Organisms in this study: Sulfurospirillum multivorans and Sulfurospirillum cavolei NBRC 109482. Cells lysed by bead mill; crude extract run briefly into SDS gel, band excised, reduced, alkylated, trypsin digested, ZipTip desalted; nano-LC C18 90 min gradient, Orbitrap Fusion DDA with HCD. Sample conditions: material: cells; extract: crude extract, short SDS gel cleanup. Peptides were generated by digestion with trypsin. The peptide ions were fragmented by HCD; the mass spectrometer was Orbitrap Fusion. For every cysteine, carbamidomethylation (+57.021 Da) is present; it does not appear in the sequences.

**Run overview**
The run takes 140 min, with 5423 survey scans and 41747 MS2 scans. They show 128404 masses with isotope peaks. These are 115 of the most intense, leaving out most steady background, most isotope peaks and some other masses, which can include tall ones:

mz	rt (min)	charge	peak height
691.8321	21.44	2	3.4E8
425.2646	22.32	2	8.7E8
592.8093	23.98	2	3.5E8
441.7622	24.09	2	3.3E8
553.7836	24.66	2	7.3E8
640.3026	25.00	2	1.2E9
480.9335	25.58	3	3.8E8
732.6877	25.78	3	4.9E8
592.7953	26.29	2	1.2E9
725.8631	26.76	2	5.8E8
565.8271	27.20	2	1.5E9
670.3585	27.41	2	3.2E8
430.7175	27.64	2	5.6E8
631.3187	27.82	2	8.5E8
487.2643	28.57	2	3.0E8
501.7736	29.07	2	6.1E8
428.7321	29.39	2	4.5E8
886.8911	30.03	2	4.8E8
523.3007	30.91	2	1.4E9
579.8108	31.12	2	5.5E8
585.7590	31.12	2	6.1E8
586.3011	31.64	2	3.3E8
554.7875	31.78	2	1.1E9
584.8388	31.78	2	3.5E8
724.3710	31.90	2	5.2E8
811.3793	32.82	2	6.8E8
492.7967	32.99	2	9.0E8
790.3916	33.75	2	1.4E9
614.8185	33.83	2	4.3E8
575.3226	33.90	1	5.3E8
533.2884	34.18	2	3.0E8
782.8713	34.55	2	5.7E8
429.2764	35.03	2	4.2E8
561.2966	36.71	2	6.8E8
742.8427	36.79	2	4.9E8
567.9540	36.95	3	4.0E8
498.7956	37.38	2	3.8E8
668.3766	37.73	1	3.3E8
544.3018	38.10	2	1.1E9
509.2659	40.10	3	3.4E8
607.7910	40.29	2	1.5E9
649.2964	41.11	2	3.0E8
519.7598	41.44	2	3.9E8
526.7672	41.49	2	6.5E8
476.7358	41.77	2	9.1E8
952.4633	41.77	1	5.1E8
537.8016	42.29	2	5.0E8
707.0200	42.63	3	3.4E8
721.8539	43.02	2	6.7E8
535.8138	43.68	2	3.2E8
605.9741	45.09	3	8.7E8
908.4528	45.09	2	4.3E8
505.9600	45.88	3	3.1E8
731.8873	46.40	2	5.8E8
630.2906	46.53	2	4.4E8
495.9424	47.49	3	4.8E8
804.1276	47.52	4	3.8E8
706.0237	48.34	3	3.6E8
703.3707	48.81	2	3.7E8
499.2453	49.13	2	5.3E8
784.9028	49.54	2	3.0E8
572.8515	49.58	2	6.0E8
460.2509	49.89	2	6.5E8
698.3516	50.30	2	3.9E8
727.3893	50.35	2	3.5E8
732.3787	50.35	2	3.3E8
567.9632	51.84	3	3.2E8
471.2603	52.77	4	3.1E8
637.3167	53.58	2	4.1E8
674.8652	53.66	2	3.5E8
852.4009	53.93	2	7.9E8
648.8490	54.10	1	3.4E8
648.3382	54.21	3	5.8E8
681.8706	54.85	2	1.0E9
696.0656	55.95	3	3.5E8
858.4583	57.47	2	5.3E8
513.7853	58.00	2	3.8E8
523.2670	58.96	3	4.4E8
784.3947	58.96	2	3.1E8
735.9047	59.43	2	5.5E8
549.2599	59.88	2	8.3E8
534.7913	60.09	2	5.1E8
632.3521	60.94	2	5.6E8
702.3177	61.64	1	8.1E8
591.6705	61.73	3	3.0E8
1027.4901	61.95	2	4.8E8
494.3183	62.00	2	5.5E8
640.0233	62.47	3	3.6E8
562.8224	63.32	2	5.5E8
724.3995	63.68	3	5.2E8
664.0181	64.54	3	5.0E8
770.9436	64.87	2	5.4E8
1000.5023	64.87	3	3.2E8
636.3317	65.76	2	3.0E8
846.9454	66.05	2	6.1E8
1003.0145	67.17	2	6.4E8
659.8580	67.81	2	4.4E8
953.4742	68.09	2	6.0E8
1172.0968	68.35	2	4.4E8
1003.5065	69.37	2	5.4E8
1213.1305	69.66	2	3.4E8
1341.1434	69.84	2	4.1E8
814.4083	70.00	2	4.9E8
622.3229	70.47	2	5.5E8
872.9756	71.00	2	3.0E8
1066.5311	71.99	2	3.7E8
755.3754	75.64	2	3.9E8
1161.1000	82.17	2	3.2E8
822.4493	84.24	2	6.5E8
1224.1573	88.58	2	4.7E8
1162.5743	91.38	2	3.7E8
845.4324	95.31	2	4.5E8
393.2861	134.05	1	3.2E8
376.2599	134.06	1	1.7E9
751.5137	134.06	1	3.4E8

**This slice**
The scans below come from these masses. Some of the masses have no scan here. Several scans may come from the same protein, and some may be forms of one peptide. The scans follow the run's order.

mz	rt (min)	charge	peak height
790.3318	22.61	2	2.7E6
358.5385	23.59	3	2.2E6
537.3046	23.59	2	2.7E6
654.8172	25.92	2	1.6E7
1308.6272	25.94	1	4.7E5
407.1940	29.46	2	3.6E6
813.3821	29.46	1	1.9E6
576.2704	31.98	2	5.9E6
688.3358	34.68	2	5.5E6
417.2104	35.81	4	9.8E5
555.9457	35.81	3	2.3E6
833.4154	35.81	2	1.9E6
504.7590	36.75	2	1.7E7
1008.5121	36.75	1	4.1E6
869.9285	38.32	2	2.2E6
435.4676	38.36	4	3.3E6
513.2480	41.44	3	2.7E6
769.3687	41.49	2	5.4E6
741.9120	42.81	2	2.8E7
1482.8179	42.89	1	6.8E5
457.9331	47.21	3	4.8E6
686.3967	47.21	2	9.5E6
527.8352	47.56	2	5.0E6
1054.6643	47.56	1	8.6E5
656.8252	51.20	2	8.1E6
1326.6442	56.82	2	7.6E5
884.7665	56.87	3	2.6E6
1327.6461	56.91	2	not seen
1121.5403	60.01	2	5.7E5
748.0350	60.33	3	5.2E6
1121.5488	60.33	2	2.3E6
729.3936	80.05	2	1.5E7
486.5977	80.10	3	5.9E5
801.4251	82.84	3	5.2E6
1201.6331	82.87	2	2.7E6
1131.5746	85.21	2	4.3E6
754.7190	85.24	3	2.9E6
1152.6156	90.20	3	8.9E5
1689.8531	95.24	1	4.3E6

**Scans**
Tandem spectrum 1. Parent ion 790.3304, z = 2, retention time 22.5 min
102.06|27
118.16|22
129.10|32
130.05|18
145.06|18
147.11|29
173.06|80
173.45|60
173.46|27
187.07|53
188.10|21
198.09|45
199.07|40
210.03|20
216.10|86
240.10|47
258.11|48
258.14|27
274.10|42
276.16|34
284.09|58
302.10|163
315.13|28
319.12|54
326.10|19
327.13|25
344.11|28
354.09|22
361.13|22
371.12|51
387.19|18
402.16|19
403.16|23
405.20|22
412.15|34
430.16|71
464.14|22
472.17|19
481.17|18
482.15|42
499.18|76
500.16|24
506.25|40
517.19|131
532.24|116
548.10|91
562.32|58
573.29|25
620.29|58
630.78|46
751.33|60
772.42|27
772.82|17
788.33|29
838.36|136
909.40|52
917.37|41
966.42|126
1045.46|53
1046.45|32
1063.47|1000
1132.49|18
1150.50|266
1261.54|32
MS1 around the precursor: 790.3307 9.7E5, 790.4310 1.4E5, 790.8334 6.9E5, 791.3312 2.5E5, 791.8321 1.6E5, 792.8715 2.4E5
What each peak is: [(147.11, "y1 +K"), (276.16, "y2 +E"), (405.20, "y3 +E"), (506.25, "y4 +T"), (620.29, "y5 +N"), (751.33, "y6 +M"), (838.36, "y7 +S"), (909.40, "y8 +A"), (966.42, "y9 +G"), (1063.47, "y10 +P"), (532.24, "y10²⁺"), (1150.50, "y11 +S"), (173.06, "b2 +DG"), (302.10, "b3 +E"), (430.16, "b4 +Q"), (517.19, "b5 +S"), (129.10, "y1-H2O"), (258.14, "y2-H2O"), (387.19, "y3-H2O"), (1045.46, "y10-H2O"), (1046.45, "y10-NH3"), (1132.49, "y11-H2O"), (1261.54, "y12-NH3"), (630.78, "y12-H2O²⁺"), (284.09, "b3-H2O"), (412.15, "b4-H2O"), (499.18, "b5-H2O"), (500.16, "b5-NH3"), (145.06, "a2"), (274.10, "a3"), (402.16, "a4"), (187.07, "GE internal"), (188.10, "QS-CO internal"), (198.09, "QS-H2O internal"), (216.10, "QS internal"), (240.10, "EQ-H2O internal"), (258.11, "EQ internal"), (315.13, "GEQ internal"), (102.06, "immonium E")]
Top hit: DGEQSPGASMNTEEK
How sure: 99%

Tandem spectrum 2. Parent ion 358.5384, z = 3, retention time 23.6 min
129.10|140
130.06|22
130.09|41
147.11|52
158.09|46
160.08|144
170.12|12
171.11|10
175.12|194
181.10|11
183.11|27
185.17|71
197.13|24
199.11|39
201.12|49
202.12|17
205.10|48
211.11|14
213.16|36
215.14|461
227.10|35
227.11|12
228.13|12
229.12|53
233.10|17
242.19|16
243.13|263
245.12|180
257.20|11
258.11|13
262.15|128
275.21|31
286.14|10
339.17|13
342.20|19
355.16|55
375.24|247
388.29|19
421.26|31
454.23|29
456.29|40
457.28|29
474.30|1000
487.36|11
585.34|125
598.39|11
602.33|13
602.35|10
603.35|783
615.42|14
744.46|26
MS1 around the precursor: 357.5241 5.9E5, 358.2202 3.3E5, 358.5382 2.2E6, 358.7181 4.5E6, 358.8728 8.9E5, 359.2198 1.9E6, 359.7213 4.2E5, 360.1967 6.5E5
What each peak is: [(147.11, "y1 +K"), (275.21, "y2 +K"), (388.29, "y3 +I"), (487.36, "y4 +V"), (615.42, "y5 +Q"), (744.46, "y6 +E"), (421.26, "y7²⁺ +P"), (233.10, "b2 +MT"), (129.10, "y1-H2O"), (130.09, "y1-NH3"), (257.20, "y2-H2O"), (598.39, "y5-NH3"), (205.10, "a2")]
Top hit: MTPEQVIKK
How sure: 90%

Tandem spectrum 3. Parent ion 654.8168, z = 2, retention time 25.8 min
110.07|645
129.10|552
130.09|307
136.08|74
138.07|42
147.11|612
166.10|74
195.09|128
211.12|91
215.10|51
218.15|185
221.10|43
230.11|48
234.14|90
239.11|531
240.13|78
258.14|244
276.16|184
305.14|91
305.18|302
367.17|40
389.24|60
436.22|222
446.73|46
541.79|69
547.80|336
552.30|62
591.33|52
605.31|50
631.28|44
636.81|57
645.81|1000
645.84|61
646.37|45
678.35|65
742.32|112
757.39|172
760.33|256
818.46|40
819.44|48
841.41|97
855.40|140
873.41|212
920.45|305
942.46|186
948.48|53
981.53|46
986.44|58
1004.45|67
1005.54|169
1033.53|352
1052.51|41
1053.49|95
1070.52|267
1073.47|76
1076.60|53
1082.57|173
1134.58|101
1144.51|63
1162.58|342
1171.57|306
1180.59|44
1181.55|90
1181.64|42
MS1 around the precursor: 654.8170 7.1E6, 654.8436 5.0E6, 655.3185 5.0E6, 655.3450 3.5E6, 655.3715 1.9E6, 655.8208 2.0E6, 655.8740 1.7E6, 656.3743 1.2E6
What each peak is: [(147.11, "y1 +K"), (218.15, "y2 +A"), (305.18, "y3 +S"), (436.22, "y4 +M"), (678.35, "y6 +EI"), (841.41, "y7 +Y"), (942.46, "y8 +T"), (1070.52, "y9 +Q"), (1171.57, "y10 +T"), (239.11, "b2 +HT"), (367.17, "b3 +Q"), (631.28, "b5 +TY"), (760.33, "b6 +E"), (873.41, "b7 +I"), (1004.45, "b8 +M"), (129.10, "y1-H2O"), (130.09, "y1-NH3"), (1052.51, "y9-H2O"), (1053.49, "y9-NH3"), (221.10, "b2-H2O"), (742.32, "b6-H2O"), (855.40, "b7-H2O"), (986.44, "b8-H2O"), (1073.47, "b9-H2O"), (1144.51, "b10-H2O"), (211.12, "a2"), (645.81, "precursor-H2O²⁺"), (230.11, "TQ internal"), (110.07, "immonium H"), (136.08, "immonium Y")]
Top hit: HTQTYEIMSAK
How sure: 99%
Likely also present: KVTYKDDILSK/2 at m/z 655.37, with y2 234.14, y7 818.46, y8 981.53, b9 1076.60, y9 1082.57, y10 1181.64

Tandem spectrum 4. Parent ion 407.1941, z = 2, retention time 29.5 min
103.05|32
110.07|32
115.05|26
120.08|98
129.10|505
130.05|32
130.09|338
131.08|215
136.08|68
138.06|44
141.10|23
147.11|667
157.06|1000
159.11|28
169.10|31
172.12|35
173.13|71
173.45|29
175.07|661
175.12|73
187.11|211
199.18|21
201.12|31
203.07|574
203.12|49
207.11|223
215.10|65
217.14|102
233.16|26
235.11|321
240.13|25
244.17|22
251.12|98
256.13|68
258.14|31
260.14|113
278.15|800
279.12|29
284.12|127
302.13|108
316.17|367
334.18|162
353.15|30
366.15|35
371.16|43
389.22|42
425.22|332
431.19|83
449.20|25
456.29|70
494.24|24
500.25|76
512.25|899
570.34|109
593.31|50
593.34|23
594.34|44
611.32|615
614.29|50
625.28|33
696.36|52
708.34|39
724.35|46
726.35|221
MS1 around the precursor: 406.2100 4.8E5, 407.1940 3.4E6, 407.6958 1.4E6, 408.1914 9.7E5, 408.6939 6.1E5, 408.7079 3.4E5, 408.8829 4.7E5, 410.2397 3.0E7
What each peak is: [(147.11, "y1 +K"), (278.15, "y2 +M"), (425.22, "y3 +F"), (512.25, "y4 +S"), (611.32, "y5 +V"), (726.35, "y6 +D"), (203.07, "b2 +SD"), (302.13, "b3 +V"), (129.10, "y1-H2O"), (130.09, "y1-NH3"), (260.14, "y2-H2O"), (494.24, "y4-H2O"), (593.31, "y5-H2O"), (708.34, "y6-H2O"), (284.12, "b3-H2O"), (371.16, "b4-H2O"), (175.07, "a2"), (159.11, "VS-CO internal"), (169.10, "VS-H2O internal"), (187.11, "VS internal"), (207.11, "SF-CO internal"), (215.10, "DV internal"), (235.11, "SF internal"), (251.12, "FM-CO internal"), (279.12, "FM internal"), (316.17, "VSF-H2O internal"), (334.18, "VSF internal"), (366.15, "SFM internal"), (449.20, "DVSF internal"), (120.08, "immonium F")]
Top hit: SDVSFMK
How sure: 99%

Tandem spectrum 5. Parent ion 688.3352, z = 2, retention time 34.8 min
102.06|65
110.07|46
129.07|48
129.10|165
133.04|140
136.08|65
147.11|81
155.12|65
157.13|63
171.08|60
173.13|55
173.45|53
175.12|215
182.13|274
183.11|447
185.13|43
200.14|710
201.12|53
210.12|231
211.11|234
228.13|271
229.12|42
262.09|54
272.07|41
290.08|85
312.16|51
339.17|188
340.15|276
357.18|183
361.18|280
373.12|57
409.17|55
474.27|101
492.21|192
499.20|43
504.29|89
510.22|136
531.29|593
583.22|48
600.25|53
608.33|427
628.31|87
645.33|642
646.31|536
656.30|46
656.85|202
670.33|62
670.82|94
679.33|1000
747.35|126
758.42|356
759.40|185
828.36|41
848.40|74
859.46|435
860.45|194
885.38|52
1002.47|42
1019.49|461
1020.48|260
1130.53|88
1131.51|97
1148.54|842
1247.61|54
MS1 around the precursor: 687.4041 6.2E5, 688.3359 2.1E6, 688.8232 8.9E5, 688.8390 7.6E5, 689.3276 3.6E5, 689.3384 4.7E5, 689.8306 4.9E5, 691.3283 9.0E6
What each peak is: [(175.12, "y1 +R"), (361.18, "y3 +GE"), (474.27, "y4 +L"), (531.29, "y5 +G"), (645.33, "y6 +N"), (758.42, "y7 +I"), (859.46, "y8 +T"), (1019.49, "y9 +C"), (1148.54, "y10 +E"), (1247.61, "y11 +V"), (228.13, "b2 +QV"), (357.18, "b3 +E"), (628.31, "y6-NH3"), (1002.47, "y9-NH3"), (1130.53, "y10-H2O"), (1131.51, "y10-NH3"), (210.12, "b2-H2O"), (211.11, "b2-NH3"), (339.17, "b3-H2O"), (340.15, "b3-NH3"), (499.20, "b4-H2O"), (600.25, "b5-H2O"), (828.36, "b7-NH3"), (885.38, "b8-NH3"), (200.14, "a2"), (679.33, "precursor-H2O²⁺"), (201.12, "VE-CO internal"), (229.12, "VE internal"), (262.09, "CT internal"), (272.07, "EC-H2O internal"), (290.08, "EC internal"), (102.06, "immonium E"), (133.04, "immonium C(cam)")]
Top hit: QVECTINGLGER
How sure: 99%

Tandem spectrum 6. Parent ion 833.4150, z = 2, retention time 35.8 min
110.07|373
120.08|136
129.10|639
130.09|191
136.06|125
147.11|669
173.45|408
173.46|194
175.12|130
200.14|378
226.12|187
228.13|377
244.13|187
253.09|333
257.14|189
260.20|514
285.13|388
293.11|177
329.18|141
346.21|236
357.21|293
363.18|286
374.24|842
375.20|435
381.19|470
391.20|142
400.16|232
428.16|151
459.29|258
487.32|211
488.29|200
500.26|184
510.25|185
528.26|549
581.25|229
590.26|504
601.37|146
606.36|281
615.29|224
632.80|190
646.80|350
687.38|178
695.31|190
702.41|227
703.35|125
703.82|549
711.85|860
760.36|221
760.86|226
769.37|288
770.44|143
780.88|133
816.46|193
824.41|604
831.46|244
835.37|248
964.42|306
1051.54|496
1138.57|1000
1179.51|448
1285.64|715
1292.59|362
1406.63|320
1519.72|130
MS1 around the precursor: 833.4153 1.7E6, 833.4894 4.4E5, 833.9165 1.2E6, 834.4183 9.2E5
What each peak is: [(147.11, "y1 +K"), (260.20, "y2 +I"), (374.24, "y3 +N"), (487.32, "y4 +I"), (601.37, "y5 +N"), (702.41, "y6 +T"), (831.46, "y7 +E"), (1051.54, "y9 +GY"), (1138.57, "y10 +S"), (1285.64, "y11 +F"), (711.85, "y12²⁺ +H"), (769.37, "y13²⁺ +D"), (244.13, "b2 +KD"), (381.19, "b3 +H"), (528.26, "b4 +F"), (615.29, "b5 +S"), (835.37, "b7 +GY"), (964.42, "b8 +E"), (1179.51, "b10 +TN"), (590.26, "b10²⁺"), (1292.59, "b11 +I"), (646.80, "b11²⁺"), (1406.63, "b12 +N"), (703.82, "b12²⁺"), (1519.72, "b13 +I"), (760.36, "b13²⁺"), (129.10, "y1-H2O"), (130.09, "y1-NH3"), (357.21, "y3-NH3"), (226.12, "b2-H2O"), (363.18, "b3-H2O"), (510.25, "b4-H2O"), (581.25, "b10-H2O²⁺"), (695.31, "b12-NH3²⁺"), (500.26, "a4"), (824.41, "precursor-H2O²⁺"), (200.14, "NI-CO internal"), (228.13, "NI internal"), (253.09, "DH internal"), (257.14, "HF-CO internal"), (285.13, "HF internal"), (293.11, "YE internal"), (329.18, "TNI internal"), (400.16, "DHF internal"), (110.07, "immonium H"), (120.08, "immonium F"), (760.86, "b13²⁺ M+1")]
Top hit: KDHFSGYETNINIK
How sure: 99%

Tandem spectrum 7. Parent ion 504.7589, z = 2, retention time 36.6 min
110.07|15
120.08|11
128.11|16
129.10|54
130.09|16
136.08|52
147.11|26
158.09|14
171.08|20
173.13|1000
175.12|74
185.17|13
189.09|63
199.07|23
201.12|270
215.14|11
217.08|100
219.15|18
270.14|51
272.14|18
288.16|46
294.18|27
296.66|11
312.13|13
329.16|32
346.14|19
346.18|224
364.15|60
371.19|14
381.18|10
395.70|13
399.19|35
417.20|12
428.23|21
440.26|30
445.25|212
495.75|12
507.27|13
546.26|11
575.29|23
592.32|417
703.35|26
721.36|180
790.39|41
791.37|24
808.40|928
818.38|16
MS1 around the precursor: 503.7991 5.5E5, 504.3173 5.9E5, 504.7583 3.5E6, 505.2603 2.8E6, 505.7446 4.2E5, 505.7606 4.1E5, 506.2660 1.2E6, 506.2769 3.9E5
What each peak is: [(175.12, "y1 +R"), (346.18, "y3 +GN"), (445.25, "y4 +V"), (592.32, "y5 +F"), (296.66, "y5²⁺"), (721.36, "y6 +E"), (808.40, "y7 +S"), (201.12, "b2 +SL"), (288.16, "b3 +S"), (417.20, "b4 +E"), (158.09, "y1-NH3"), (272.14, "y2-NH3"), (329.16, "y3-NH3"), (428.23, "y4-NH3"), (575.29, "y5-NH3"), (703.35, "y6-H2O"), (790.39, "y7-H2O"), (791.37, "y7-NH3"), (395.70, "y7-H2O²⁺"), (270.14, "b3-H2O"), (399.19, "b4-H2O"), (546.26, "b5-H2O"), (173.13, "a2"), (495.75, "precursor-H2O²⁺"), (189.09, "SE-CO internal"), (199.07, "SE-H2O internal"), (217.08, "SE internal"), (346.14, "SEF-H2O internal"), (364.15, "SEF internal"), (120.08, "immonium F")]
Top hit: SLSEFVGNR
How sure: 99%

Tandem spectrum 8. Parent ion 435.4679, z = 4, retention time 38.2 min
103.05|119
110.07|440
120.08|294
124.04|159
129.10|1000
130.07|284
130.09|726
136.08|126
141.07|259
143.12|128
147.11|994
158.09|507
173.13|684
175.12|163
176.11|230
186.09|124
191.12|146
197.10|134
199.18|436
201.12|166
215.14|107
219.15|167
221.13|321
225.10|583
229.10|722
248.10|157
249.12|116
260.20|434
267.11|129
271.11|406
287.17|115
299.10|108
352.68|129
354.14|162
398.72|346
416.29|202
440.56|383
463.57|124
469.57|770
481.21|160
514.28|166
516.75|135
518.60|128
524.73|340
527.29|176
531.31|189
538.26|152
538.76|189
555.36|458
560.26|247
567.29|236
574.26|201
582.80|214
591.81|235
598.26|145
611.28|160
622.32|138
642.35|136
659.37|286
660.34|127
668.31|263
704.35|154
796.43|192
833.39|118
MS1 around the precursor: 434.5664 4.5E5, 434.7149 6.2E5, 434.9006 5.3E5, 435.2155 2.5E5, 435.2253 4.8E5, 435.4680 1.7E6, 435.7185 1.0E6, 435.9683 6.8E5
What each peak is: [(147.11, "y1 +K"), (260.20, "y2 +L"), (416.29, "y4 +GV"), (531.31, "y5 +D"), (659.37, "y6 +Q"), (796.43, "y7 +H"), (398.72, "y7²⁺"), (527.29, "y10²⁺ +SGI"), (591.81, "y11²⁺ +E"), (660.34, "y12²⁺ +H"), (440.56, "y12³⁺"), (469.57, "y13³⁺ +S"), (518.60, "y14³⁺ +F"), (186.09, "b2 +NA"), (129.10, "y1-H2O"), (130.09, "y1-NH3"), (642.35, "y6-NH3"), (582.80, "y11-H2O²⁺"), (158.09, "a2"), (197.10, "SH-CO internal"), (225.10, "SH internal"), (267.11, "HE internal"), (354.14, "SHE internal"), (110.07, "immonium H"), (120.08, "immonium F")]
Top hit: NAFSHESGIHQDGVLK
How sure: 99%

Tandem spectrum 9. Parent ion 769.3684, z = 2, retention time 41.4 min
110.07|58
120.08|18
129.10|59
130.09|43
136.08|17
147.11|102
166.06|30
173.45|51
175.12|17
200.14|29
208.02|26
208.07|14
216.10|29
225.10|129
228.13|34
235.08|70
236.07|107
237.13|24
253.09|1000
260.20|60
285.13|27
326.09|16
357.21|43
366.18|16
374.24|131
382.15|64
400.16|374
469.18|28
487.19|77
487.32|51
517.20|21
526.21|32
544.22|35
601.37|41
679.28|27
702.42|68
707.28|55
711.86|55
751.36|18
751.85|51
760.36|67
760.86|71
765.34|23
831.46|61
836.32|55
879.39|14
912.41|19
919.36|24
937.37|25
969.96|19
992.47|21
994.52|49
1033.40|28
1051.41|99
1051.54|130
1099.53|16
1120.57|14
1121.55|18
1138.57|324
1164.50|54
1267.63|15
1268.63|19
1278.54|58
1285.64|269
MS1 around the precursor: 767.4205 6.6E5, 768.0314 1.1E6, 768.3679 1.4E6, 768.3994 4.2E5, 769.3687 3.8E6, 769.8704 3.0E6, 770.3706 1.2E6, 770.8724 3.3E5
Against scan 6, the neutral mass is about 128.09 Da lighter. The peaks in common include scan 6's y4, y5, y6, y7, y9, y10, y11 and y12²⁺. Moved by the same mass: scan 6's b3 to 253.09 (b2 here), b4 to 400.16 (b3 here), b5 to 487.19 (b4 here), b7 to 707.28 (b6 here), b8 to 836.32 (b7 here).
What each peak is: [(147.11, "y1 +K"), (260.20, "y2 +I"), (374.24, "y3 +N"), (487.32, "y4 +I"), (601.37, "y5 +N"), (702.42, "y6 +T"), (831.46, "y7 +E"), (994.52, "y8 +Y"), (1051.54, "y9 +G"), (1138.57, "y10 +S"), (1285.64, "y11 +F"), (711.86, "y12²⁺ +H"), (253.09, "b2 +DH"), (400.16, "b3 +F"), (487.19, "b4 +S"), (544.22, "b5 +G"), (707.28, "b6 +Y"), (836.32, "b7 +E"), (937.37, "b8 +T"), (469.18, "b8²⁺"), (1051.41, "b9 +N"), (526.21, "b9²⁺"), (1164.50, "b10 +I"), (1278.54, "b11 +N"), (129.10, "y1-H2O"), (130.09, "y1-NH3"), (357.21, "y3-NH3"), (1120.57, "y10-H2O"), (1121.55, "y10-NH3"), (1267.63, "y11-H2O"), (1268.63, "y11-NH3"), (235.08, "b2-H2O"), (382.15, "b3-H2O"), (919.36, "b8-H2O"), (1033.40, "b9-H2O"), (517.20, "b9-H2O²⁺"), (225.10, "a2"), (679.28, "a6"), (760.36, "precursor-H2O²⁺"), (200.14, "NI-CO internal"), (216.10, "TN internal"), (228.13, "NI internal"), (285.13, "HF internal"), (110.07, "immonium H"), (120.08, "immonium F"), (136.08, "immonium Y"), (760.86, "precursor-H2O²⁺ M+1")]
Top hit: DHFSGYETNINIK
How sure: 99%

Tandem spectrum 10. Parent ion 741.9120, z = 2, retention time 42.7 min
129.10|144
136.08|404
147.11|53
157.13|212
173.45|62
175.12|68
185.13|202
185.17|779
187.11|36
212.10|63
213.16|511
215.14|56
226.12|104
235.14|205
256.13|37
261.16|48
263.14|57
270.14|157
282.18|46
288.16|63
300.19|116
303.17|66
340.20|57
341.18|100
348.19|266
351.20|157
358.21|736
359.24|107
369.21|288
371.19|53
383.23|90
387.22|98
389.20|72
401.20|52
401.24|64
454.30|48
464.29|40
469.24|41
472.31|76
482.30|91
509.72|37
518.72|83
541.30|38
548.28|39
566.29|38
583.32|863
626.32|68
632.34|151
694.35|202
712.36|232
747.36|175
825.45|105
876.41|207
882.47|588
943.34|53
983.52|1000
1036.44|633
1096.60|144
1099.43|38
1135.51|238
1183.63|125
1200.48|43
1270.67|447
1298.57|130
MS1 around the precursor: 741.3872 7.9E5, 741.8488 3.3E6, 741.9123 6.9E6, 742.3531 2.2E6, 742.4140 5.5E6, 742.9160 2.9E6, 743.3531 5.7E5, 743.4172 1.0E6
What each peak is: [(147.11, "y1 +K"), (261.16, "y2 +N"), (358.21, "y3 +P"), (583.32, "y5 +PQ"), (712.36, "y6 +E"), (825.45, "y7 +I"), (882.47, "y8 +G"), (983.52, "y9 +T"), (1096.60, "y10 +I"), (1183.63, "y11 +S"), (1270.67, "y12 +S"), (213.16, "b2 +LV"), (300.19, "b3 +S"), (387.22, "b4 +S"), (129.10, "y1-H2O"), (340.20, "y3-H2O"), (341.18, "y3-NH3"), (469.24, "y4-NH3"), (566.29, "y5-NH3"), (694.35, "y6-H2O"), (282.18, "b3-H2O"), (369.21, "b4-H2O"), (482.30, "b5-H2O"), (185.17, "a2"), (187.11, "VS internal"), (212.10, "PN internal"), (215.14, "IT internal"), (226.12, "PQ internal"), (270.14, "SSI-H2O internal"), (288.16, "SSI internal"), (389.20, "SSIT internal"), (401.20, "TGIE internal")]
Top hit: LVSSITGIEPQPNK
How sure: 99%

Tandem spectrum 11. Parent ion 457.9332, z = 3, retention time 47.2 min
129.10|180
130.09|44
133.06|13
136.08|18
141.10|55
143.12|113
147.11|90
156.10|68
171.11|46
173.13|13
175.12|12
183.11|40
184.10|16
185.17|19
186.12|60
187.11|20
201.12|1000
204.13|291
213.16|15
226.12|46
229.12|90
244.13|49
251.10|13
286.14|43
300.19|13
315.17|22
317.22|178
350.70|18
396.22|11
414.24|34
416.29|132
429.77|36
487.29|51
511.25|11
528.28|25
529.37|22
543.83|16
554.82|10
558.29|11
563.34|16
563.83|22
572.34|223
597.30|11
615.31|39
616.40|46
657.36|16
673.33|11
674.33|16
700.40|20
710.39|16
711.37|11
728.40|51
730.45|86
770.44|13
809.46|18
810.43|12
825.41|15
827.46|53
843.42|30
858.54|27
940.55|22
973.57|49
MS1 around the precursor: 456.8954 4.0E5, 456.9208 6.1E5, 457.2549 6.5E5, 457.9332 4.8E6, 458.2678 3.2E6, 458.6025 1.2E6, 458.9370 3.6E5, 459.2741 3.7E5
What each peak is: [(147.11, "y1 +K"), (204.13, "y2 +G"), (317.22, "y3 +L"), (416.29, "y4 +V"), (529.37, "y5 +I"), (616.40, "y6 +S"), (730.45, "y7 +N"), (858.54, "y8 +K"), (429.77, "y8²⁺"), (973.57, "y9 +D"), (487.29, "y9²⁺"), (543.83, "y10²⁺ +L"), (572.34, "y11²⁺ +G"), (229.12, "b2 +DI"), (286.14, "b3 +G"), (843.42, "b8"), (129.10, "y1-H2O"), (130.09, "y1-NH3"), (186.12, "y2-H2O"), (187.11, "y2-NH3"), (300.19, "y3-NH3"), (563.34, "y11-H2O²⁺"), (563.83, "y11-NH3²⁺"), (825.41, "b8-H2O"), (201.12, "a2"), (143.12, "IG-CO internal"), (171.11, "IG internal"), (185.17, "IV-CO internal"), (213.16, "IV internal"), (244.13, "DK internal"), (315.17, "NSI internal"), (414.24, "GLDK internal")]
Top hit: DIGLDKNSIVLGK
How sure: 99%

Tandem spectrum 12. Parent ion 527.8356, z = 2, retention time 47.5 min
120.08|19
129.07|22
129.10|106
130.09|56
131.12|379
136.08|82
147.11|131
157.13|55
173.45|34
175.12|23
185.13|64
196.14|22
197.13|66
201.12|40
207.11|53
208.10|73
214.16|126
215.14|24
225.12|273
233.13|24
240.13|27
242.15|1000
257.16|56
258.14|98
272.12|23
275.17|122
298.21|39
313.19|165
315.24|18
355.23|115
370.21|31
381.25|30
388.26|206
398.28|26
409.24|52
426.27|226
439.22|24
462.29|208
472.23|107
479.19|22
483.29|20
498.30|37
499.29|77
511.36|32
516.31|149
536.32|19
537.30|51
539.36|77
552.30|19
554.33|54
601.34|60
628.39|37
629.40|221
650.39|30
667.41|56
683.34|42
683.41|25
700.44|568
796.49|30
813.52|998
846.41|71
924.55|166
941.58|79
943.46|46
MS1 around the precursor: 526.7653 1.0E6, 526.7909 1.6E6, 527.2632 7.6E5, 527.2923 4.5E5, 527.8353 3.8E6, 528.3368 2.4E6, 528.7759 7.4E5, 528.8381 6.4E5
What each peak is: [(147.11, "y1 +K"), (275.17, "y2 +Q"), (388.26, "y3 +L"), (516.31, "y4 +Q"), (629.40, "y5 +L"), (700.44, "y6 +A"), (813.52, "y7 +I"), (941.58, "y8 +Q"), (242.15, "b2 +IQ"), (355.23, "b3 +I"), (426.27, "b4 +A"), (539.36, "b5 +L"), (667.41, "b6 +Q"), (129.10, "y1-H2O"), (130.09, "y1-NH3"), (257.16, "y2-H2O"), (258.14, "y2-NH3"), (498.30, "y4-H2O"), (499.29, "y4-NH3"), (683.41, "y6-NH3"), (796.49, "y7-NH3"), (924.55, "y8-NH3"), (225.12, "b2-NH3"), (409.24, "b4-NH3"), (650.39, "b6-NH3"), (214.16, "a2"), (398.28, "a4"), (511.36, "a5"), (157.13, "IA-CO internal"), (185.13, "IA internal"), (298.21, "IAL internal"), (313.19, "QIA internal"), (370.21, "QLQ internal"), (483.29, "LQLQ internal")]
Top hit: IQIALQLQK
How sure: 99%

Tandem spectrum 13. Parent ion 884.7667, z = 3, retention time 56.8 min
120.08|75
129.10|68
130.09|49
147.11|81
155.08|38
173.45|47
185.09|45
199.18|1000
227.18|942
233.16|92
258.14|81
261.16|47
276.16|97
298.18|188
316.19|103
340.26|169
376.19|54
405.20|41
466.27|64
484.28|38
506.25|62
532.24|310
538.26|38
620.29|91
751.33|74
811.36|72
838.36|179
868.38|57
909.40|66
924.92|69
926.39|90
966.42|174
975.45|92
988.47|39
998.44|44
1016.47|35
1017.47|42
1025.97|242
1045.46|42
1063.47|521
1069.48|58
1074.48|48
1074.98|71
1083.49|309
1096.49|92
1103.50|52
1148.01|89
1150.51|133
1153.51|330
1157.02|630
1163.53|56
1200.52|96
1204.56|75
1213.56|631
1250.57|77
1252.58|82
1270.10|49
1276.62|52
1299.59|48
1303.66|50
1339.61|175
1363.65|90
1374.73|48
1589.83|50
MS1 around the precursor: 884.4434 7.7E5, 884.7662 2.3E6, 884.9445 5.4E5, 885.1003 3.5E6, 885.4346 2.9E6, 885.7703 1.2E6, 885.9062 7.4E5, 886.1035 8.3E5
Compared with scan 1, this peptide measures about 1072.63 Da heavier. Recurring here: that scan's y5, y6, y7, y8, y9, y10, y10²⁺ and y11. Shifted by that mass: scan 1's b3 to 1374.73 (b12 here), b5 to 1589.83 (b14 here).
What each peak is: [(147.11, "y1 +K"), (276.16, "y2 +E"), (405.20, "y3 +E"), (506.25, "y4 +T"), (620.29, "y5 +N"), (751.33, "y6 +M"), (838.36, "y7 +S"), (909.40, "y8 +A"), (966.42, "y9 +G"), (1063.47, "y10 +P"), (532.24, "y10²⁺"), (1150.51, "y11 +S"), (868.38, "y16²⁺"), (924.92, "y17²⁺ +L"), (975.45, "y18²⁺ +T"), (1025.97, "y19²⁺ +T"), (1083.49, "y20²⁺ +D"), (1157.02, "y21²⁺ +F"), (1213.56, "y22²⁺ +I"), (1270.10, "y23²⁺ +I"), (227.18, "b2 +II"), (340.26, "b3 +I"), (1374.73, "b12"), (1589.83, "b14 +QS"), (129.10, "y1-H2O"), (130.09, "y1-NH3"), (258.14, "y2-H2O"), (1045.46, "y10-H2O"), (1017.47, "y19-NH3²⁺"), (1074.48, "y20-H2O²⁺"), (1074.98, "y20-NH3²⁺"), (1148.01, "y21-H2O²⁺"), (1204.56, "y22-H2O²⁺"), (199.18, "a2"), (155.08, "PG internal"), (185.09, "SP internal"), (233.16, "IF-CO internal"), (261.16, "IF internal"), (376.19, "IFD internal"), (120.08, "immonium F")]
Top hit: IIIFDTTLRDGEQSPGASMNTEEK
How sure: 99%
Likely also present: TTLISVGGIDSADEAYR/2 at m/z 884.44, with b3 316.19, y4 538.26, y7 811.36, y8 926.39, y10 1096.49, y11 1153.51, y12 1252.58, y13 1339.61

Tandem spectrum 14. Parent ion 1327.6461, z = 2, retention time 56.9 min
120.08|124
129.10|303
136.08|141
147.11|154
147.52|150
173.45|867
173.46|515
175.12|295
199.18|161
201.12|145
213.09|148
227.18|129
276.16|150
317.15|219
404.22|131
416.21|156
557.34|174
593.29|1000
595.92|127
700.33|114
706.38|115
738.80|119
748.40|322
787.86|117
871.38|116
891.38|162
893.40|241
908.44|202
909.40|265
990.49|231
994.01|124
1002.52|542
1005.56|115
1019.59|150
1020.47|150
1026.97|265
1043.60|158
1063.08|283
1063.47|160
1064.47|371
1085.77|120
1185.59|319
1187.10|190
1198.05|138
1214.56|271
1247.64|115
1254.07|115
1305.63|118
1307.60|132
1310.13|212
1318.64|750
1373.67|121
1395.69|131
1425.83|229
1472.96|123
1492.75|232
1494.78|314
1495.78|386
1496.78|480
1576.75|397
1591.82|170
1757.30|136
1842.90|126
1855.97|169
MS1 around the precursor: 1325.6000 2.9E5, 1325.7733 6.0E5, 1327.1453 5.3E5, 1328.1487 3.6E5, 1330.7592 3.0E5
What each peak is: [(147.11, "y1 +K"), (276.16, "y2 +E"), (909.40, "y8"), (1063.47, "y10 +PG"), (227.18, "b2 +II"), (129.10, "y1-H2O"), (891.38, "y8-H2O"), (199.18, "a2"), (120.08, "immonium F"), (1064.47, "y10 M+1")]
Top hit: IIIFDTTLRDGEQSPGASMNTEEK isolated at M+2
How sure: 50%
Competing matches: IIIFDTTLRDGEQ[+0.9840]SPGASMNTEEK isolated at M+1 (confidence 5%)
The extra dalton could be deamidation or an isotope peak.

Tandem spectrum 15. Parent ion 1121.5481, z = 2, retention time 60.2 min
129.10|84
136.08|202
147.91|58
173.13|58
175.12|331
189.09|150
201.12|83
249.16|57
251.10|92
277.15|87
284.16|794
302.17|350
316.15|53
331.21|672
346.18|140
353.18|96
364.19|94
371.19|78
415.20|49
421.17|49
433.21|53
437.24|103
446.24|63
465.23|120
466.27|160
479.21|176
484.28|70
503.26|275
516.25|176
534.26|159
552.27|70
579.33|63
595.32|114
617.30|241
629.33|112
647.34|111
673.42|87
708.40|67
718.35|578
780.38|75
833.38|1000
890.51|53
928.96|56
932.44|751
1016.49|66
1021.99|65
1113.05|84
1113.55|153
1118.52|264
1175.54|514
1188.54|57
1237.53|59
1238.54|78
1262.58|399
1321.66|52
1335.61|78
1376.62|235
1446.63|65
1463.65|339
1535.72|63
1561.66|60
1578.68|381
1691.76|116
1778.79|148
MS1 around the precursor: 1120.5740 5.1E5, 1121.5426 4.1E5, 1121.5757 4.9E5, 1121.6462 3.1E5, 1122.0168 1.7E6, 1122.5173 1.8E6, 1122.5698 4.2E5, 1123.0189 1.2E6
What each peak is: [(175.12, "y1 +R"), (1237.53, "y10"), (201.12, "b2 +LS"), (302.17, "b3 +T"), (284.16, "b3-H2O"), (173.13, "a2"), (1113.05, "precursor-NH3²⁺"), (136.08, "immonium Y"), (1113.55, "precursor-NH3²⁺ M+1"), (1238.54, "y10 M+1")]
Top hit: LSTLGYELKDEEINEAFDR
How sure: 60%

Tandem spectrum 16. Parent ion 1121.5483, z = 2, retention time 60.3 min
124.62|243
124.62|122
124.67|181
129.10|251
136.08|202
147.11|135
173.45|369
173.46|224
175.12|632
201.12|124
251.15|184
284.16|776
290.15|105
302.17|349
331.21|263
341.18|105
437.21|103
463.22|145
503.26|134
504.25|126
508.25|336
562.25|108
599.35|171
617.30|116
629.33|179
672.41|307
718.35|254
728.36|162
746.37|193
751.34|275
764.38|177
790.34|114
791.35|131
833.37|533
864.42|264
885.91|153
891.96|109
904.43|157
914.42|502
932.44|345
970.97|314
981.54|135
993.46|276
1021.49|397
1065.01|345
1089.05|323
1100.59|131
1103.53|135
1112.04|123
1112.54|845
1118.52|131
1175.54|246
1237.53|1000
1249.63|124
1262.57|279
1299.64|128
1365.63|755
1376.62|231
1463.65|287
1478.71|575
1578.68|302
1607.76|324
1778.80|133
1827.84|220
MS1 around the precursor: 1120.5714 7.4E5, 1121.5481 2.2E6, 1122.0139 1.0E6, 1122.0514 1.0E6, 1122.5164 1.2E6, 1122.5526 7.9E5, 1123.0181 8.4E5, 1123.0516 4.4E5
What each peak is: [(175.12, "y1 +R"), (290.15, "y2 +D"), (437.21, "y3 +F"), (508.25, "y4 +A"), (751.34, "y6 +NE"), (864.42, "y7 +I"), (993.46, "y8 +E"), (1237.53, "y10 +DE"), (1365.63, "y11 +K"), (1478.71, "y12 +L"), (1607.76, "y13 +E"), (885.91, "y14²⁺ +Y"), (1827.84, "y15 +G"), (914.42, "y15²⁺"), (970.97, "y16²⁺ +L"), (1021.49, "y17²⁺ +T"), (1065.01, "y18²⁺ +S"), (201.12, "b2 +LS"), (302.17, "b3 +T"), (764.38, "b7"), (1249.63, "b11"), (284.16, "b3-H2O"), (1112.54, "precursor-H2O²⁺"), (463.22, "LGYE internal"), (136.08, "immonium Y")]
Top hit: LSTLGYELKDEEINEAFDR
How sure: 99%

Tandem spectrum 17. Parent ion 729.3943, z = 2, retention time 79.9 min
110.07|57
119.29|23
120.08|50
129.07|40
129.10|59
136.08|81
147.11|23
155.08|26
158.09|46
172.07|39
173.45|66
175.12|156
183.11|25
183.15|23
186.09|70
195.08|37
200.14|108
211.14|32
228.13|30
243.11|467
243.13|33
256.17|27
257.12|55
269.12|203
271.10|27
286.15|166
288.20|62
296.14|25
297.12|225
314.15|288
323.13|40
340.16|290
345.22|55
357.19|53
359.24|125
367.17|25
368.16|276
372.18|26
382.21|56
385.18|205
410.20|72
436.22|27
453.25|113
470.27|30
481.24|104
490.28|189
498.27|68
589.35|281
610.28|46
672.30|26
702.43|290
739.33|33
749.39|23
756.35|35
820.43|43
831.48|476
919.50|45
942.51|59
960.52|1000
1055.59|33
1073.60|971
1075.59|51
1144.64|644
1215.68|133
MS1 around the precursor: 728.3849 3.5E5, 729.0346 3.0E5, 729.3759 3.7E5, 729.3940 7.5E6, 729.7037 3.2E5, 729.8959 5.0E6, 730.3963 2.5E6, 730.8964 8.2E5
What each peak is: [(175.12, "y1 +R"), (288.20, "y2 +L"), (359.24, "y3 +A"), (490.28, "y4 +M"), (589.35, "y5 +V"), (702.43, "y6 +I"), (831.48, "y7 +E"), (960.52, "y8 +E"), (1073.60, "y9 +L"), (1144.64, "y10 +A"), (1215.68, "y11 +A"), (129.07, "b2 +AG"), (243.11, "b3 +N"), (314.15, "b4 +A"), (385.18, "b5 +A"), (498.27, "b6 +L"), (756.35, "b8 +EE"), (158.09, "y1-NH3"), (942.51, "y8-H2O"), (1055.59, "y9-H2O"), (296.14, "b4-H2O"), (297.12, "b4-NH3"), (367.17, "b5-H2O"), (368.16, "b5-NH3"), (481.24, "b6-NH3"), (610.28, "b7-NH3"), (739.33, "b8-NH3"), (286.15, "a4"), (357.19, "a5"), (470.27, "a6"), (172.07, "GN internal"), (186.09, "NA internal"), (243.13, "LE internal"), (256.17, "AAL internal"), (257.12, "NAA internal"), (372.18, "LEE internal")]
Top hit: AGNAALEEIVMALR
How sure: 99%

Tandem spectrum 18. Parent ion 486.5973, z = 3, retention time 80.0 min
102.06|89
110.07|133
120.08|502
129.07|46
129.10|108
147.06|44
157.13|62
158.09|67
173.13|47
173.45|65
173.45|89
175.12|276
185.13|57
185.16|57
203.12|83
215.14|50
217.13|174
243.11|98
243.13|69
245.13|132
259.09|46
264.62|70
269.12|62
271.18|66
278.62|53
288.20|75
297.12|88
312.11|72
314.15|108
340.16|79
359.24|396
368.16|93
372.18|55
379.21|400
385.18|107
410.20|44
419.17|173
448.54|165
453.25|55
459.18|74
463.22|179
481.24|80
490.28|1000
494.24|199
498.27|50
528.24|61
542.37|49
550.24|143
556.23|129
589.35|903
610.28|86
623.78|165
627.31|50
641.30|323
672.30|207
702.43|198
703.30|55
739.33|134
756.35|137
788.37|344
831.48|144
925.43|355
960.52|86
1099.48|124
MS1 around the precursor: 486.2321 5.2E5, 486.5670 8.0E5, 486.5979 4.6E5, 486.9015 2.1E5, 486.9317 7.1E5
Same neutral mass as scan 17, at another charge and at about the same time. Recurring here: that scan's y1, y2, y3, y4, y5, y6, y7 and y8.
What each peak is: [(175.12, "y1 +R"), (288.20, "y2 +L"), (359.24, "y3 +A"), (490.28, "y4 +M"), (589.35, "y5 +V"), (702.43, "y6 +I"), (831.48, "y7 +E"), (960.52, "y8 +E"), (129.07, "b2 +AG"), (243.11, "b3 +N"), (314.15, "b4 +A"), (385.18, "b5 +A"), (498.27, "b6 +L"), (627.31, "b7 +E"), (756.35, "b8 +E"), (158.09, "y1-NH3"), (271.18, "y2-NH3"), (297.12, "b4-NH3"), (368.16, "b5-NH3"), (481.24, "b6-NH3"), (610.28, "b7-NH3"), (739.33, "b8-NH3"), (157.13, "AL-CO internal"), (185.13, "AL internal"), (215.14, "LE-CO internal"), (243.13, "LE internal"), (259.09, "EE internal"), (372.18, "LEE internal"), (102.06, "immonium E")]
Top hit: AGNAALEEIVMALR
How sure: 99%

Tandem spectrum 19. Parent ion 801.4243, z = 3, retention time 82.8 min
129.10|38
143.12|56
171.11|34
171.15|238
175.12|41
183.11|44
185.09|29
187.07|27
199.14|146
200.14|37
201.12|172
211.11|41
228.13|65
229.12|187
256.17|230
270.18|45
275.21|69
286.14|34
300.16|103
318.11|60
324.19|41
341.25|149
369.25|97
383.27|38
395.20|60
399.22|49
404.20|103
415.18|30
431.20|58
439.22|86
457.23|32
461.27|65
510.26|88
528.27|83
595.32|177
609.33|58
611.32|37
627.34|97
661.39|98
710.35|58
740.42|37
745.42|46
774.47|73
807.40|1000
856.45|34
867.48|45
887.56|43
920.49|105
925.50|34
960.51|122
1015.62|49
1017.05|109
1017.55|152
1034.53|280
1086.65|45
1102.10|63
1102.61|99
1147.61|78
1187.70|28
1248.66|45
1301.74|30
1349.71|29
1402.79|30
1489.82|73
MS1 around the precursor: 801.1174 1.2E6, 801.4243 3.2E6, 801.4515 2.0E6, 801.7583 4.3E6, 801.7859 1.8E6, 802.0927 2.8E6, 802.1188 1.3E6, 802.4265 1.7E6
What each peak is: [(175.12, "y1 +R"), (395.20, "y3 +GY"), (595.32, "y5 +TV"), (710.35, "y6 +D"), (807.40, "y7 +P"), (404.20, "y7²⁺"), (920.49, "y8 +I"), (1034.53, "y9 +N"), (1147.61, "y10 +L"), (1248.66, "y11 +T"), (1349.71, "y12 +T"), (229.12, "b2 +EV"), (457.23, "b4 +LD"), (528.27, "b5 +A"), (627.34, "b6 +V"), (740.42, "b7 +I"), (925.50, "b9 +NA"), (211.11, "b2-H2O"), (324.19, "b3-H2O"), (439.22, "b4-H2O"), (510.26, "b5-H2O"), (609.33, "b6-H2O"), (201.12, "a2"), (143.12, "AV-CO internal"), (171.11, "AV internal"), (187.07, "DA internal"), (200.14, "IN-CO internal"), (228.13, "IN internal"), (286.14, "DAV internal"), (300.16, "LDA internal"), (399.22, "VLDA internal")]
Top hit: EVLDAVINAGATTLNIPDTVGYR
How sure: 99%

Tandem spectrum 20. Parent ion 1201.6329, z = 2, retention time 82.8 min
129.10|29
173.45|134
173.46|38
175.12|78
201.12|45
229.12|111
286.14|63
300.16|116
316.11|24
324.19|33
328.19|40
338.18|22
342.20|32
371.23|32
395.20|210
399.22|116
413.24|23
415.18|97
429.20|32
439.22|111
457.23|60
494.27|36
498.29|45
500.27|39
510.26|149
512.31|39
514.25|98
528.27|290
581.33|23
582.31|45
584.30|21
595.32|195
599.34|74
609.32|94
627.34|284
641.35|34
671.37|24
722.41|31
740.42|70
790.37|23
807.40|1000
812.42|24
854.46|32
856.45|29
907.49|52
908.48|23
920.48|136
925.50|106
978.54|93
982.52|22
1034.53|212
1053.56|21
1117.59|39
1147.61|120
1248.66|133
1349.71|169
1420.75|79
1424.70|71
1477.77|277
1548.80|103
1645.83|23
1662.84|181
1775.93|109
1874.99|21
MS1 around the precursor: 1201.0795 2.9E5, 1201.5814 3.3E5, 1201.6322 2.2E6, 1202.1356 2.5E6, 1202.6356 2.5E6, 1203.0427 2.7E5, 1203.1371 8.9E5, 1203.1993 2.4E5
Same neutral mass as scan 19, in a different charge state and at about the same time. The peaks in common include scan 19's y3, y5, y7, y8, y9, y10, y11 and y12.
What each peak is: [(175.12, "y1 +R"), (338.18, "y2 +Y"), (395.20, "y3 +G"), (494.27, "y4 +V"), (595.32, "y5 +T"), (807.40, "y7 +PD"), (920.48, "y8 +I"), (1034.53, "y9 +N"), (1147.61, "y10 +L"), (1248.66, "y11 +T"), (1349.71, "y12 +T"), (1420.75, "y13 +A"), (1477.77, "y14 +G"), (1548.80, "y15 +A"), (1662.84, "y16 +N"), (1775.93, "y17 +I"), (1874.99, "y18 +V"), (229.12, "b2 +EV"), (342.20, "b3 +L"), (457.23, "b4 +D"), (528.27, "b5 +A"), (627.34, "b6 +V"), (740.42, "b7 +I"), (854.46, "b8 +N"), (925.50, "b9 +A"), (982.52, "b10 +G"), (1053.56, "b11 +A"), (790.37, "y7-NH3"), (1645.83, "y16-NH3"), (324.19, "b3-H2O"), (439.22, "b4-H2O"), (510.26, "b5-H2O"), (609.32, "b6-H2O"), (722.41, "b7-H2O"), (907.49, "b9-H2O"), (908.48, "b9-NH3"), (201.12, "a2"), (500.27, "a5"), (599.34, "a6"), (286.14, "DAV internal"), (300.16, "LDA internal"), (328.19, "VLD internal"), (399.22, "VLDA internal")]
Top hit: EVLDAVINAGATTLNIPDTVGYR
How sure: 99%

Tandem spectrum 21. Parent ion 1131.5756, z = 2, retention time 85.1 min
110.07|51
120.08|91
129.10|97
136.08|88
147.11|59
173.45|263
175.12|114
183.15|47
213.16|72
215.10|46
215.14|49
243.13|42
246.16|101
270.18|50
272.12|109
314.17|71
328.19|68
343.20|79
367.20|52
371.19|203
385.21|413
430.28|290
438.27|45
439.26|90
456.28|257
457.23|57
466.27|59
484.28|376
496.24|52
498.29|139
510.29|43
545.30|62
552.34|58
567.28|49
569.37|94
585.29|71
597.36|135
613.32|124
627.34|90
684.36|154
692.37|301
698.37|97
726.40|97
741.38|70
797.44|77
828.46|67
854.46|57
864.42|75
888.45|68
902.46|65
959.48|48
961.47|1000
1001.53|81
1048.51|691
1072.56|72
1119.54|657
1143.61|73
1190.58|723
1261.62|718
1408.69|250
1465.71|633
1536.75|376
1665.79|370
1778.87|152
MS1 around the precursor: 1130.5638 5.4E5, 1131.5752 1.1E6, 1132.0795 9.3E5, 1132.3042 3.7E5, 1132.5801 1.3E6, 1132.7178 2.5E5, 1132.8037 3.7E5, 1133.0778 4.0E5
What each peak is: [(175.12, "y1 +R"), (246.16, "y2 +A"), (430.28, "y4 +AI"), (545.30, "y5 +D"), (692.37, "y6 +F"), (864.42, "y8 +GD"), (961.47, "y9 +P"), (1048.51, "y10 +S"), (1119.54, "y11 +A"), (1190.58, "y12 +A"), (1261.62, "y13 +A"), (1408.69, "y14 +F"), (1465.71, "y15 +G"), (1536.75, "y16 +A"), (1665.79, "y17 +E"), (1778.87, "y18 +I"), (270.18, "b3 +LGV"), (385.21, "b4 +D"), (484.28, "b5 +V"), (597.36, "b6 +I"), (726.40, "b7 +E"), (797.44, "b8 +A"), (854.46, "b9 +G"), (1001.53, "b10 +F"), (1072.56, "b11 +A"), (1143.61, "b12 +A"), (367.20, "b4-H2O"), (466.27, "b5-H2O"), (456.28, "a5"), (569.37, "a6"), (213.16, "VI internal"), (215.10, "VD internal"), (215.14, "IE-CO internal"), (243.13, "IE internal"), (272.12, "GVD internal"), (314.17, "VDV internal"), (328.19, "DVI internal"), (371.19, "GVDV internal"), (457.23, "DVIE internal"), (120.08, "immonium F")]
Top hit: LGVDVIEAGFAAASPGDFDAIAR
How sure: 99%

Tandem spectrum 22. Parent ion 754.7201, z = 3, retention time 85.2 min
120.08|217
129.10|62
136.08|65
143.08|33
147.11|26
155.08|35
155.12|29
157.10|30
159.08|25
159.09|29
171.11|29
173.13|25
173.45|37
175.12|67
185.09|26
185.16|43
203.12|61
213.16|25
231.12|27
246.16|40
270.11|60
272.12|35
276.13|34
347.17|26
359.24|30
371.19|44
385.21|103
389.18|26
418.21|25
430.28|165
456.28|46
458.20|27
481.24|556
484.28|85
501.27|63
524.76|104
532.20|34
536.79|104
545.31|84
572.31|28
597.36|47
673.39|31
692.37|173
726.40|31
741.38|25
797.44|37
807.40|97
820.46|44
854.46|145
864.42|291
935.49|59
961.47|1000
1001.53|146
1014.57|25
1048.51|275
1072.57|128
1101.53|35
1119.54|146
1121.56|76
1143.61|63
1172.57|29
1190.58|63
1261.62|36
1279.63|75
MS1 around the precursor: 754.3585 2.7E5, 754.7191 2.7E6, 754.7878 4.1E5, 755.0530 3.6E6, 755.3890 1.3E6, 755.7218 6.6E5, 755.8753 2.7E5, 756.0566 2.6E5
The same neutral mass as scan 21, at another charge and at about the same time. Shared peaks include scan 21's y5, y6, y8, y9, y10, y11, y12 and y13.
What each peak is: [(175.12, "y1 +R"), (246.16, "y2 +A"), (359.24, "y3 +I"), (430.28, "y4 +A"), (545.31, "y5 +D"), (692.37, "y6 +F"), (807.40, "y7 +D"), (864.42, "y8 +G"), (961.47, "y9 +P"), (481.24, "y9²⁺"), (1048.51, "y10 +S"), (524.76, "y10²⁺"), (1119.54, "y11 +A"), (1190.58, "y12 +A"), (1261.62, "y13 +A"), (171.11, "b2 +LG"), (385.21, "b4 +VD"), (484.28, "b5 +V"), (597.36, "b6 +I"), (726.40, "b7 +E"), (797.44, "b8 +A"), (854.46, "b9 +G"), (1001.53, "b10 +F"), (1072.57, "b11 +A"), (1143.61, "b12 +A"), (1101.53, "y11-H2O"), (1172.57, "y12-H2O"), (456.28, "a5"), (129.10, "GV-CO internal"), (143.08, "AA internal"), (155.08, "PG internal"), (157.10, "GV internal"), (159.08, "AS internal"), (185.09, "SP internal"), (185.16, "VI-CO internal"), (213.16, "VI internal"), (270.11, "PGD internal"), (272.12, "GVD internal"), (276.13, "AGF internal"), (347.17, "AGFA internal"), (371.19, "GVDV internal"), (532.20, "PGDFD internal"), (120.08, "immonium F")]
Top hit: LGVDVIEAGFAAASPGDFDAIAR
How sure: 99%

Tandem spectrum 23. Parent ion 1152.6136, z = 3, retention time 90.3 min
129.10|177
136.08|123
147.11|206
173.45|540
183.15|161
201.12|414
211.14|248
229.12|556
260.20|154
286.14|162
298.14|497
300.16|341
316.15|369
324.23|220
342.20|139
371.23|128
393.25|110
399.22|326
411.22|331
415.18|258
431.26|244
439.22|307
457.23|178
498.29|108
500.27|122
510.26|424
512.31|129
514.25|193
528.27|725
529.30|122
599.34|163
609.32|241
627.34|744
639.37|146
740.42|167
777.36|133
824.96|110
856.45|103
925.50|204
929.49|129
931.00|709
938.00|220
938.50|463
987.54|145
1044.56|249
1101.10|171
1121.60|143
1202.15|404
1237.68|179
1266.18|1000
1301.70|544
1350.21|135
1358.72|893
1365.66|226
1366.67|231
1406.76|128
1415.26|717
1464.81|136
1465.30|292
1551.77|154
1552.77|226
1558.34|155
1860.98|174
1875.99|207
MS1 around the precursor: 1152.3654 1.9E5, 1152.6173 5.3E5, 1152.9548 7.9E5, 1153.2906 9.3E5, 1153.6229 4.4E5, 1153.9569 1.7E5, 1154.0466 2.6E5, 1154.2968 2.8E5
Compared with scan 20, this peptide measures about 1053.57 Da heavier. Recurring here: scan 20's b2, b3, b4, b5, b6, b7 and b9. Moved by the same mass: scan 20's y7 to 1860.98 (y17 here).
What each peak is: [(147.11, "y1 +K"), (260.20, "y2 +I"), (824.96, "y15²⁺"), (1860.98, "y17 +PD"), (931.00, "y17²⁺"), (987.54, "y18²⁺ +I"), (1044.56, "y19²⁺ +N"), (1101.10, "y20²⁺ +L"), (1202.15, "y22²⁺ +TT"), (1266.18, "y24²⁺ +GA"), (1301.70, "y25²⁺ +A"), (1358.72, "y26²⁺ +N"), (1415.26, "y27²⁺ +I"), (229.12, "b2 +EV"), (342.20, "b3 +L"), (457.23, "b4 +D"), (528.27, "b5 +A"), (627.34, "b6 +V"), (740.42, "b7 +I"), (925.50, "b9 +NA"), (129.10, "y1-H2O"), (1350.21, "y26-NH3²⁺"), (1406.76, "y27-NH3²⁺"), (439.22, "b4-H2O"), (510.26, "b5-H2O"), (609.32, "b6-H2O"), (201.12, "a2"), (500.27, "a5"), (599.34, "a6"), (183.15, "IP-CO internal"), (211.14, "IP internal"), (286.14, "DAV internal"), (298.14, "DTV-H2O internal"), (300.16, "LDA internal"), (316.15, "DTV internal"), (399.22, "VLDA internal"), (136.08, "immonium Y")]
Top hit: EVLDAVINAGATTLNIPDTVGYRLPTEMGAIIK
How sure: 90%

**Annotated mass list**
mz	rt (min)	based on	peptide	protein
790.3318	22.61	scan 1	DGEQSPGASMNTEEK	leuA
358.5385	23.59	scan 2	MTPEQVIKK	leuA
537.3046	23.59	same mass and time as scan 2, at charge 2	MTPEQVIKK	leuA
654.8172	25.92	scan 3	HTQTYEIMSAK	leuA
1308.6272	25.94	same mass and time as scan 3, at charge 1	HTQTYEIMSAK	leuA
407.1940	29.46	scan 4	SDVSFMK	leuA
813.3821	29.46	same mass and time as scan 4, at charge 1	SDVSFMK	leuA
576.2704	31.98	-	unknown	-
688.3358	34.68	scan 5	QVECTINGLGER	leuA
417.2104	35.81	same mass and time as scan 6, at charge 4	KDHFSGYETNINIK	leuA
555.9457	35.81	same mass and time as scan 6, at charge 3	KDHFSGYETNINIK	leuA
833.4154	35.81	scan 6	KDHFSGYETNINIK	leuA
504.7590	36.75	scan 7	SLSEFVGNR	leuA
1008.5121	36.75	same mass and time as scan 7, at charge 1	SLSEFVGNR	leuA
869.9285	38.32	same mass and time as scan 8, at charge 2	NAFSHESGIHQDGVLK	leuA
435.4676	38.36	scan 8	NAFSHESGIHQDGVLK	leuA
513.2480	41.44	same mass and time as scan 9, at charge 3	DHFSGYETNINIK	leuA
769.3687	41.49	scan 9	DHFSGYETNINIK	leuA
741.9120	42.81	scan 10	LVSSITGIEPQPNK	leuA
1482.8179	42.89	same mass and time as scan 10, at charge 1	LVSSITGIEPQPNK	leuA
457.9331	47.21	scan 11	DIGLDKNSIVLGK	leuA
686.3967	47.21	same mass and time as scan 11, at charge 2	DIGLDKNSIVLGK	leuA
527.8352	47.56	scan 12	IQIALQLQK	leuA
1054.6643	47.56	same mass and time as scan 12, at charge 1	IQIALQLQK	leuA
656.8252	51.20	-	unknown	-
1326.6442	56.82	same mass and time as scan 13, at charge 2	IIIFDTTLRDGEQSPGASMNTEEK	leuA
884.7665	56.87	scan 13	IIIFDTTLRDGEQSPGASMNTEEK	leuA
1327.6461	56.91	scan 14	IIIFDTTLRDGEQSPGASMNTEEK isolated at M+2 (only a guess)	leuA, if the peptide is right
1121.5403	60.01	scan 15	LSTLGYELKDEEINEAFDR (uncertain)	leuA, if the peptide is right
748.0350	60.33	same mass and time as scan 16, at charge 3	LSTLGYELKDEEINEAFDR	leuA
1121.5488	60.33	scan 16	LSTLGYELKDEEINEAFDR	leuA
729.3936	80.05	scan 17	AGNAALEEIVMALR	leuA
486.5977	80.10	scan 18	AGNAALEEIVMALR	leuA
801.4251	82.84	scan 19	EVLDAVINAGATTLNIPDTVGYR	leuA
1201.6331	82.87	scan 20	EVLDAVINAGATTLNIPDTVGYR	leuA
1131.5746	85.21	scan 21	LGVDVIEAGFAAASPGDFDAIAR	leuA
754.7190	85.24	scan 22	LGVDVIEAGFAAASPGDFDAIAR	leuA
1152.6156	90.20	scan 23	EVLDAVINAGATTLNIPDTVGYRLPTEMGAIIK	leuA
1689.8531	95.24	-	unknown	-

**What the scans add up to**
- Scans 1, 2, 3, 4, 5, 6, 7, 8, 9, 10, 11, 12, 13, 16, 17, 18, 19, 20, 21, 22 and 23: 18 peptides of 2-isopropylmalate synthase (leuA, A0AA86AMP9). These scans cover residues 6-61, 114-122, 147-195, 223-248, 251-264, 272-285, 291-330 and 341-359 of its 519 residues. Scans 14 and 15 may belong here too.